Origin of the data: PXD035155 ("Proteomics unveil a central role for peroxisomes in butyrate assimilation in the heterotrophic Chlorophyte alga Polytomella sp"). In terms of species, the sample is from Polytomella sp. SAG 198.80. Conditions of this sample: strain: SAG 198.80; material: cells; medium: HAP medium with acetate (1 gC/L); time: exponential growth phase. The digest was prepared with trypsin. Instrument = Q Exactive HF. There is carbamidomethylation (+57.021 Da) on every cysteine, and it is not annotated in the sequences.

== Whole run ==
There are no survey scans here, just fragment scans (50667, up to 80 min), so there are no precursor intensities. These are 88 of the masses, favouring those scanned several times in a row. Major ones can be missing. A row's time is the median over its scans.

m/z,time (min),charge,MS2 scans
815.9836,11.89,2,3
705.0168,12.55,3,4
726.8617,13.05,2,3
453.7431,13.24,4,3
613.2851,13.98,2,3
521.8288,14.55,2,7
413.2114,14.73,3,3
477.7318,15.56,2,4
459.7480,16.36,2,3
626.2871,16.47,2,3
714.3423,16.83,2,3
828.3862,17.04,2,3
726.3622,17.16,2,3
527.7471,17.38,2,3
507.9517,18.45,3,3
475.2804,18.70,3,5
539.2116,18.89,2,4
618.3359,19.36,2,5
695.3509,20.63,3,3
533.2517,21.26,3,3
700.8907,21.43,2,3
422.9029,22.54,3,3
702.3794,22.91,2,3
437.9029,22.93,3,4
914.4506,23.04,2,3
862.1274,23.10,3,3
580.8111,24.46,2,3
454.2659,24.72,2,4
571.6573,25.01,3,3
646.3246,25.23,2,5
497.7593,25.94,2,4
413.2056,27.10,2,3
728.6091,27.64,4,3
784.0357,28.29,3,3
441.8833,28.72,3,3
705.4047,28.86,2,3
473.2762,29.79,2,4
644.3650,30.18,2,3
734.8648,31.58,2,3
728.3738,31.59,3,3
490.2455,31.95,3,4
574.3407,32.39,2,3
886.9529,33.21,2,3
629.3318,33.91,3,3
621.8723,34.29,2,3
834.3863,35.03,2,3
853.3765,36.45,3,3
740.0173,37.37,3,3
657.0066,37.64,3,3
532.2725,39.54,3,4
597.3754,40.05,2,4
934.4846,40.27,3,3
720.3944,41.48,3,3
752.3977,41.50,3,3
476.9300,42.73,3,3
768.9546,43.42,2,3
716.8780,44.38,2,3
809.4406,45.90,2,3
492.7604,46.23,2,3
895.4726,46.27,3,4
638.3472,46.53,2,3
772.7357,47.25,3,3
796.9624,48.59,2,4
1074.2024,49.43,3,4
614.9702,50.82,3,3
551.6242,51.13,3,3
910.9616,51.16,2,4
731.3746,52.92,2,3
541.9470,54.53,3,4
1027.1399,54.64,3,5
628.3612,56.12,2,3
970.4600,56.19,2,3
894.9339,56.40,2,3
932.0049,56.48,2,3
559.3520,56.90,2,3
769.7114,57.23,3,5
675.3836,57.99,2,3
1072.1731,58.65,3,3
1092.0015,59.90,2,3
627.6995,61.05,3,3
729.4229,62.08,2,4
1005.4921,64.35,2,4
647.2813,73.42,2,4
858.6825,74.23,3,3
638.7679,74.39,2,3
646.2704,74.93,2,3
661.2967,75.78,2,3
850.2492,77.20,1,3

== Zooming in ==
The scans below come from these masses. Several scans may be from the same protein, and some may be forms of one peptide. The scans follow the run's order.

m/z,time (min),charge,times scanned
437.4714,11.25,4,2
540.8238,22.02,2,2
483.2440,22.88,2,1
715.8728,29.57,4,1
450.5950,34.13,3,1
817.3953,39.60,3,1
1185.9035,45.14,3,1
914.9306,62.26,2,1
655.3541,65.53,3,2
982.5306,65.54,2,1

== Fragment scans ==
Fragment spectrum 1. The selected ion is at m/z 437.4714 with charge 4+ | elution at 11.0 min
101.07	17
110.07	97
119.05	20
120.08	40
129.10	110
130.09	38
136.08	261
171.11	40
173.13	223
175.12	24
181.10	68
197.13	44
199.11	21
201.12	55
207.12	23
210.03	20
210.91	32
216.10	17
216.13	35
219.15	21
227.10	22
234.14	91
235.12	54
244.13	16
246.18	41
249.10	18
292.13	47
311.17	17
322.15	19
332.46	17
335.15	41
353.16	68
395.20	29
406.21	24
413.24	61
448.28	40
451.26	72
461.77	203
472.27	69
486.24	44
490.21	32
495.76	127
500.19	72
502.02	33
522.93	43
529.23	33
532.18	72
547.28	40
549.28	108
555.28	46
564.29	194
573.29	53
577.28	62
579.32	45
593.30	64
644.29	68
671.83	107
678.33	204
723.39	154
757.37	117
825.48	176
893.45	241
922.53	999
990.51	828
Peak annotations:
990.51 → y9
136.08 → immonium Y
893.45 → y8
173.13 → int. LS-CO
678.33 → y6
564.29 → y10^2+
495.76 → y9^2+
757.37 → b6
129.10 → y1-H2O
671.83 → y12^2+
110.07 → immonium H
234.14 → y2
353.16 → int. SQH
201.12 → int. LS
235.12 → int. HP
292.13 → b2
555.28 → y10-H2O^2+
335.15 → int. SQH-H2O
448.28 → y4
130.09 → y1-NH3
216.13 → y2-H2O
395.20 → y7-NH3^2+
207.12 → int. HP-CO
216.10 → int. SQ
101.07 → immonium Q
Top hit: YQLSQHPSKDDTISK
Certainty: firm, 99%
Protein: N-end rule aminoacyl transferase C-terminal domain-containing protein (PPAR00522_LOCUS22072, A0A7S0YXG4, Polytomella parva)

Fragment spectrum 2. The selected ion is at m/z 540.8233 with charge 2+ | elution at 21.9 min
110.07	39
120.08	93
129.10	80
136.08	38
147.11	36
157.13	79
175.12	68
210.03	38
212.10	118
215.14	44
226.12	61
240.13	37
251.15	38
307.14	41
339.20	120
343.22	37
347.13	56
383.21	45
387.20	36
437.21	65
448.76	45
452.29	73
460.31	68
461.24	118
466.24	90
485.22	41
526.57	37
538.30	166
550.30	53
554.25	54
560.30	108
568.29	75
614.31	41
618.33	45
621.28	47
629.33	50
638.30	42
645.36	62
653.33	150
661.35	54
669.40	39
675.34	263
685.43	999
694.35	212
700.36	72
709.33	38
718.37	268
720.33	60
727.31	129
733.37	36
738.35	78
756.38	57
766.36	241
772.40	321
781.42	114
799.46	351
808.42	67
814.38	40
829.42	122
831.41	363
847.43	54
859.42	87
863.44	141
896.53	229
Peak annotations:
685.43 → y6
799.46 → y7
896.53 → y8
339.20 → int. PQI
129.10 → y1-H2O
157.13 → a2
452.29 → int. PQIL
460.31 → y4
437.21 → int. PNPQ
550.30 → int. PNPQI
448.76 → y8^2+
343.22 → y6^2+
147.11 → y1
Top hit: AIPNPQILSK
Certainty: firm, 98%
Protein: HTH cro/C1-type domain-containing protein (PPAR00522_LOCUS13668, A0A7S0V6A5, Polytomella parva)

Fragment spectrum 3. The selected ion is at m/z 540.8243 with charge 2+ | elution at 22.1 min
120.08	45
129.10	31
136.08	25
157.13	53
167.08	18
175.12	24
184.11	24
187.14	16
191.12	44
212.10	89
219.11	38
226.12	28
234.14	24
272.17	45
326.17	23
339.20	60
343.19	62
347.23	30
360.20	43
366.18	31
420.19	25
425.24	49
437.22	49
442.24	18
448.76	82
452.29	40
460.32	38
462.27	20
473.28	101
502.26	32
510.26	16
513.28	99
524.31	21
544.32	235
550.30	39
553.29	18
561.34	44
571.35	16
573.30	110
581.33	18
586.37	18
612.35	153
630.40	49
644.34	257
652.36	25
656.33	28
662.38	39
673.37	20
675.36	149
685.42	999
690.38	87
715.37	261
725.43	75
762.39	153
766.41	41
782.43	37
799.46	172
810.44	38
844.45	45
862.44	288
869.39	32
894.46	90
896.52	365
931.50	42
Same precursor as scan 2 and at about the same time. Shared peaks include that scan's y4, y6, y7, y8 and y8^2+.
Peak annotations:
685.42 → y6
896.52 → y8
799.46 → y7
448.76 → y8^2+
339.20 → int. PQI
157.13 → a2
437.22 → int. PNPQ
452.29 → int. PQIL
550.30 → int. PNPQI
460.32 → y4
782.43 → y7-NH3
129.10 → y1-H2O
347.23 → y3
234.14 → y2
Top hit: AIPNPQILSK
Certainty: firm, 99%
Protein: HTH cro/C1-type domain-containing protein (PPAR00522_LOCUS13668, A0A7S0V6A5, Polytomella parva)

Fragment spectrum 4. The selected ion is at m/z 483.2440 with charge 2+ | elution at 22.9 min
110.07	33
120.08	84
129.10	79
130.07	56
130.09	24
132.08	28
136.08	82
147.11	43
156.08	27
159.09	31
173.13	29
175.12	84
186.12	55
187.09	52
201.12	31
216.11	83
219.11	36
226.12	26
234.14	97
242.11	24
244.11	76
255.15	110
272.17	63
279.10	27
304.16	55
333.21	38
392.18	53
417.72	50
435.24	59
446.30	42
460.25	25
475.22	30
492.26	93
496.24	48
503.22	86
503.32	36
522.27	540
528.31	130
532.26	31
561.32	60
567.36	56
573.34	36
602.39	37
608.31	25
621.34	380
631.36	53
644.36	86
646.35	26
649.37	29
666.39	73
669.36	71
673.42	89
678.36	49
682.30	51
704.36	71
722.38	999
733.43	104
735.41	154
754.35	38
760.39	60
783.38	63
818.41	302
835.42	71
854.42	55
Peak annotations:
722.38 → y6
522.27 → y4
621.34 → y5
255.15 → y2-NH3
175.12 → y1
216.11 → a2
136.08 → immonium Y
244.11 → b2
272.17 → y2
435.24 → y3
159.09 → immonium W
201.12 → int. TV
173.13 → int. TV-CO
Top hit: GWTVSYPR
Certainty: firm, 99%
Protein: Fatty acid hydroxylase domain-containing protein (PPAR00522_LOCUS5305, A0A7S0YCH2, Polytomella parva)

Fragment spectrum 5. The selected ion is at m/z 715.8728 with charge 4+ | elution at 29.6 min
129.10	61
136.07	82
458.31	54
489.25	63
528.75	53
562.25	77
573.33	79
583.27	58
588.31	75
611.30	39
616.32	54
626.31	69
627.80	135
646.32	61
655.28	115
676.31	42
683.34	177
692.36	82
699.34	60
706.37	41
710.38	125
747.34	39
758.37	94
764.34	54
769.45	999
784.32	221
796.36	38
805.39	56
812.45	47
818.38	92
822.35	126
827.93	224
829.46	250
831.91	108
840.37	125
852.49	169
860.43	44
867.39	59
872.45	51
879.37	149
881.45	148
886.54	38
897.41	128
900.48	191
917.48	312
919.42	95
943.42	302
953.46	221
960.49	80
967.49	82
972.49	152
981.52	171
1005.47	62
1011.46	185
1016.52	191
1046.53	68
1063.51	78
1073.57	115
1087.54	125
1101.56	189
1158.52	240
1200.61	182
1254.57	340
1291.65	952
Peak annotations:
1291.65 → y11
829.46 → b7
953.46 → y8
1016.52 → y18^2+
900.48 → b8
972.49 → y17-NH3^2+
881.45 → y15^2+
822.35 → y7-H2O
840.37 → y7
710.38 → y12^2+
831.91 → y14^2+
136.07 → immonium Y
588.31 → b5
489.25 → b4
129.10 → y1-H2O
646.32 → y11^2+
699.34 → b6-NH3
583.27 → y5
872.45 → y15-H2O^2+
Top hit: KMTQVQLAQAVNEKPQIIQEYESGK
Certainty: good, 90%
Protein: HTH cro/C1-type domain-containing protein (PPAR00522_LOCUS13668, A0A7S0V6A5, Polytomella parva)

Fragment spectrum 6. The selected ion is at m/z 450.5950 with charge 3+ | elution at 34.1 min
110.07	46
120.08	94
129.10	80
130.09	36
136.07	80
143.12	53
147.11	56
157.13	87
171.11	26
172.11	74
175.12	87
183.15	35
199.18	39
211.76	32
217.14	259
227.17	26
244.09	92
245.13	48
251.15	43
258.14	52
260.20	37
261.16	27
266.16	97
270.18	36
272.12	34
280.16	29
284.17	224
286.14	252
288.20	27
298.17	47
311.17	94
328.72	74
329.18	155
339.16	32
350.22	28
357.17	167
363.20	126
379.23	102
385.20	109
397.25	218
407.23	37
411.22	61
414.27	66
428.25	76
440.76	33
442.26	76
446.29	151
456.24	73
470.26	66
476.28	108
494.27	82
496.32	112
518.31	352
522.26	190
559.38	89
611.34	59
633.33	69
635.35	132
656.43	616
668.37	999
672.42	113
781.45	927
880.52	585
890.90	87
Peak annotations:
668.37 → y6
781.45 → y7
880.52 → y8
286.14 → int. DGL
284.17 → y2
357.17 → b4
329.18 → a4
496.32 → y4
385.20 → int. DGLV
266.16 → y2-H2O
244.09 → int. ADG
157.13 → a2
129.10 → y1-H2O
442.26 → a5
470.26 → b5
611.34 → y5
147.11 → y1
143.12 → int. GL-CO
110.07 → immonium H
251.15 → int. LH
130.09 → y1-NH3
270.18 → int. GLV
272.12 → int. GDV
339.16 → b4-H2O
350.22 → int. VLH
171.11 → int. GL
Top hit: IADGLVIGDVLHK
Certainty: firm, 99%
Protein: Serpin domain-containing protein (PPAR00522_LOCUS13461, A0A7S0V250, Polytomella parva)

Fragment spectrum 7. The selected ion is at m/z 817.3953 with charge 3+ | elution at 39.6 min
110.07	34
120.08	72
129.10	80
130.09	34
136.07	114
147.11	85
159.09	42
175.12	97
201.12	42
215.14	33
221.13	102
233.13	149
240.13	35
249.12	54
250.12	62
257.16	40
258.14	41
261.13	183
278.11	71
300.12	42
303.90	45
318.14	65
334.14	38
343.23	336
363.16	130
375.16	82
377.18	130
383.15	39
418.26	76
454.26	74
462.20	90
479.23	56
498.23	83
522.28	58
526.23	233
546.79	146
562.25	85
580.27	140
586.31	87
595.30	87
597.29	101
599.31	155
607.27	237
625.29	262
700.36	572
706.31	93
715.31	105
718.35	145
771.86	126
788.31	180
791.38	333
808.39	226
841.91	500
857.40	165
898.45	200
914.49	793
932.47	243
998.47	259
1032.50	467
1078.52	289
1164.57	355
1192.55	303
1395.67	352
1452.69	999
Peak annotations:
1452.69 → y14
914.49 → y8
700.36 → y6
1164.57 → y10
1395.67 → y13
343.23 → y3
625.29 → b5
526.23 → b4
363.16 → b3
377.18 → int. NYV
136.07 → immonium Y
221.13 → a2
586.31 → y5
147.11 → y1
375.16 → int. PYGG
129.10 → y1-H2O
454.26 → y4-H2O
120.08 → immonium F
278.11 → int. NY
318.14 → int. PYG
250.12 → int. NY-CO
249.12 → b2
130.09 → y1-NH3
215.14 → int. TI
Top hit: TFNYVIPYGGSSSYTINNEPVK
Certainty: firm, 99%
Protein: Uncharacterized protein (PPAR00522_LOCUS5810, A0A7S0YCV7, Polytomella parva)

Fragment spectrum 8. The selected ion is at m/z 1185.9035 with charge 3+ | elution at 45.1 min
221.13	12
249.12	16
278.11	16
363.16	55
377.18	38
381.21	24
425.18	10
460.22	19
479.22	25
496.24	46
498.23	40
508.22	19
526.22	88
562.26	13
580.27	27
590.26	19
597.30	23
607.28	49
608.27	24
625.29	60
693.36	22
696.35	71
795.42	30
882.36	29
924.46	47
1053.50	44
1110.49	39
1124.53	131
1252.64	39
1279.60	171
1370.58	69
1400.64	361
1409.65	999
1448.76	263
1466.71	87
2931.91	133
Relative to scan 7, the neutral mass is about 1105.52 Da heavier. The peaks in common include scan 7's b2, b3, b4 and b5. Shifted by that mass: that scan's y1 to 1252.64 (y11 here), y3 to 1448.76 (y13 here).
Peak annotations:
1409.65 → y26^2+
1400.64 → y26-H2O^2+
1448.76 → y13
1279.60 → y24^2+
1124.53 → y10
526.22 → b4
696.35 → y6
625.29 → b5
363.16 → b3
607.28 → b5-H2O
924.46 → y8
496.24 → y4
1053.50 → y9
498.23 → a4
1252.64 → y11
377.18 → int. NYV
795.42 → y7
608.27 → b5-NH3
381.21 → y3
597.30 → a5
508.22 → b4-H2O
249.12 → b2
278.11 → int. NY
221.13 → a2
425.18 → int. FNY
Top hit: TFNYVIPYGGSSSYTINNEPVKAEEVTVDFSK
Certainty: good, 90%
Protein: Uncharacterized protein (PPAR00522_LOCUS5810, A0A7S0YCV7, Polytomella parva)

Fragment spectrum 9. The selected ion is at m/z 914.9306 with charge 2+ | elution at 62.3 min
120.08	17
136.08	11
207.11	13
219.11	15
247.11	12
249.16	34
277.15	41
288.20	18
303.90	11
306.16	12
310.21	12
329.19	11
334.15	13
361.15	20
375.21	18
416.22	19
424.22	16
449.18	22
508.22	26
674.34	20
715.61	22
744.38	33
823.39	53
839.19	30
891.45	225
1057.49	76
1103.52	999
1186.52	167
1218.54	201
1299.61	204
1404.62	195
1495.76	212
Peak annotations:
1103.52 → y10
891.45 → y8
1218.54 → y11
1404.62 → y12
277.15 → b2
249.16 → a2
744.38 → y7
449.18 → int. FWD
416.22 → y4
120.08 → immonium F
424.22 → b3
219.11 → int. FA
334.15 → int. FW
306.16 → int. FW-CO
136.08 → immonium Y
329.19 → y3
Top hit: YLFWDPDFAAWSPGR as its M+1 isotope
Certainty: firm, 99%
Protein: N-end rule aminoacyl transferase C-terminal domain-containing protein (PPAR00522_LOCUS22072, A0A7S0YXG4, Polytomella parva)

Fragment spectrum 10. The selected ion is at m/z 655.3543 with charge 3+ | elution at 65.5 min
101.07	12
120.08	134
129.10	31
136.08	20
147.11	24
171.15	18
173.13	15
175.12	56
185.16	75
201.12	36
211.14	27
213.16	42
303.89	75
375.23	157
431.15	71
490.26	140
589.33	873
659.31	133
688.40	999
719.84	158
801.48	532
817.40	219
Peak annotations:
688.40 → y6
589.33 → y5
801.48 → y7
817.40 → b8
375.23 → y3
490.26 → y4
120.08 → immonium F
185.16 → a2
175.12 → y1
213.16 → b2
201.12 → int. SI
173.13 → int. SI-CO
101.07 → immonium Q
Top hit: IVGVEGDFFAQLVVDSIR
Certainty: good, 90%
Protein: T-complex protein 1 subunit alpha (PPAR00522_LOCUS1651, A0A7S0UNY5, Polytomella parva)

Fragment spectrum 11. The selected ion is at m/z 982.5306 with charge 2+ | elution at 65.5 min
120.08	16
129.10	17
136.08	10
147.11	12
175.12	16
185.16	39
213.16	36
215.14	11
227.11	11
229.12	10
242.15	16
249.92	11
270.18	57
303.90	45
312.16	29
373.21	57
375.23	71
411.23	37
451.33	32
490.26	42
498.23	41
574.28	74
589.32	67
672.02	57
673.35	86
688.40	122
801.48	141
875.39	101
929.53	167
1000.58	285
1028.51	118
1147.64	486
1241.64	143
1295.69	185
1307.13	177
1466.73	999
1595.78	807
The same neutral mass as scan 10, at another charge and at about the same time. Recurring here: that scan's b2, y1, y3, y4, y5, y6 and y7.
Peak annotations:
1466.73 → y13
1595.78 → y14
1147.64 → y10
1000.58 → y9
929.53 → y8
801.48 → y7
688.40 → y6
375.23 → y3
589.32 → y5
270.18 → b3
490.26 → y4
185.16 → a2
213.16 → b2
175.12 → y1
120.08 → immonium F
242.15 → int. QL
229.12 → int. VE
Top hit: IVGVEGDFFAQLVVDSIR
Certainty: firm, 99%
Protein: T-complex protein 1 subunit alpha (PPAR00522_LOCUS1651, A0A7S0UNY5, Polytomella parva)

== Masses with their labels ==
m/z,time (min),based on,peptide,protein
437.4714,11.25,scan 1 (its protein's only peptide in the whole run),YQLSQHPSKDDTISK,N-end rule aminoacyl transferase C-terminal domain-containing protein (A0A7S0YXG4) (rests on one peptide)
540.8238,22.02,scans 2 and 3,AIPNPQILSK,HTH cro/C1-type domain-containing protein (A0A7S0V6A5)
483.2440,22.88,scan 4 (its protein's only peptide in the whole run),GWTVSYPR,Fatty acid hydroxylase domain-containing protein (A0A7S0YCH2) (rests on one peptide)
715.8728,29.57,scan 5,KMTQVQLAQAVNEKPQIIQEYESGK,HTH cro/C1-type domain-containing protein (A0A7S0V6A5)
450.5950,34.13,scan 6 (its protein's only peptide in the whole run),IADGLVIGDVLHK,Serpin domain-containing protein (A0A7S0V250) (rests on one peptide)
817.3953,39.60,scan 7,TFNYVIPYGGSSSYTINNEPVK,Uncharacterized protein (A0A7S0YCV7)
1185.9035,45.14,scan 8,TFNYVIPYGGSSSYTINNEPVKAEEVTVDFSK,Uncharacterized protein (A0A7S0YCV7)
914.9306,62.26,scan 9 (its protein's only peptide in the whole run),YLFWDPDFAAWSPGR as its M+1 isotope,N-end rule aminoacyl transferase C-terminal domain-containing protein (A0A7S0YXG4) (rests on one peptide)
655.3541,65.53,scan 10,IVGVEGDFFAQLVVDSIR,T-complex protein 1 subunit alpha (A0A7S0UNY5)
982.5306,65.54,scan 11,IVGVEGDFFAQLVVDSIR,T-complex protein 1 subunit alpha (A0A7S0UNY5)

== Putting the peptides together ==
- Scans 1 and 9: 2 peptides of N-end rule aminoacyl transferase C-terminal domain-containing protein (PPAR00522_LOCUS22072, A0A7S0YXG4, Polytomella parva). These scans cover residues 53-67 and 125-139 of its 271 residues.
- Scans 2, 3 and 5: 2 peptides of HTH cro/C1-type domain-containing protein (PPAR00522_LOCUS13668, A0A7S0V6A5, Polytomella parva). These scans cover residues 91-125 of its 136 residues.
- Scans 7 and 8: 2 peptides of Uncharacterized protein (PPAR00522_LOCUS5810, A0A7S0YCV7, Polytomella parva). These scans cover residues 2-33 of its 206 residues.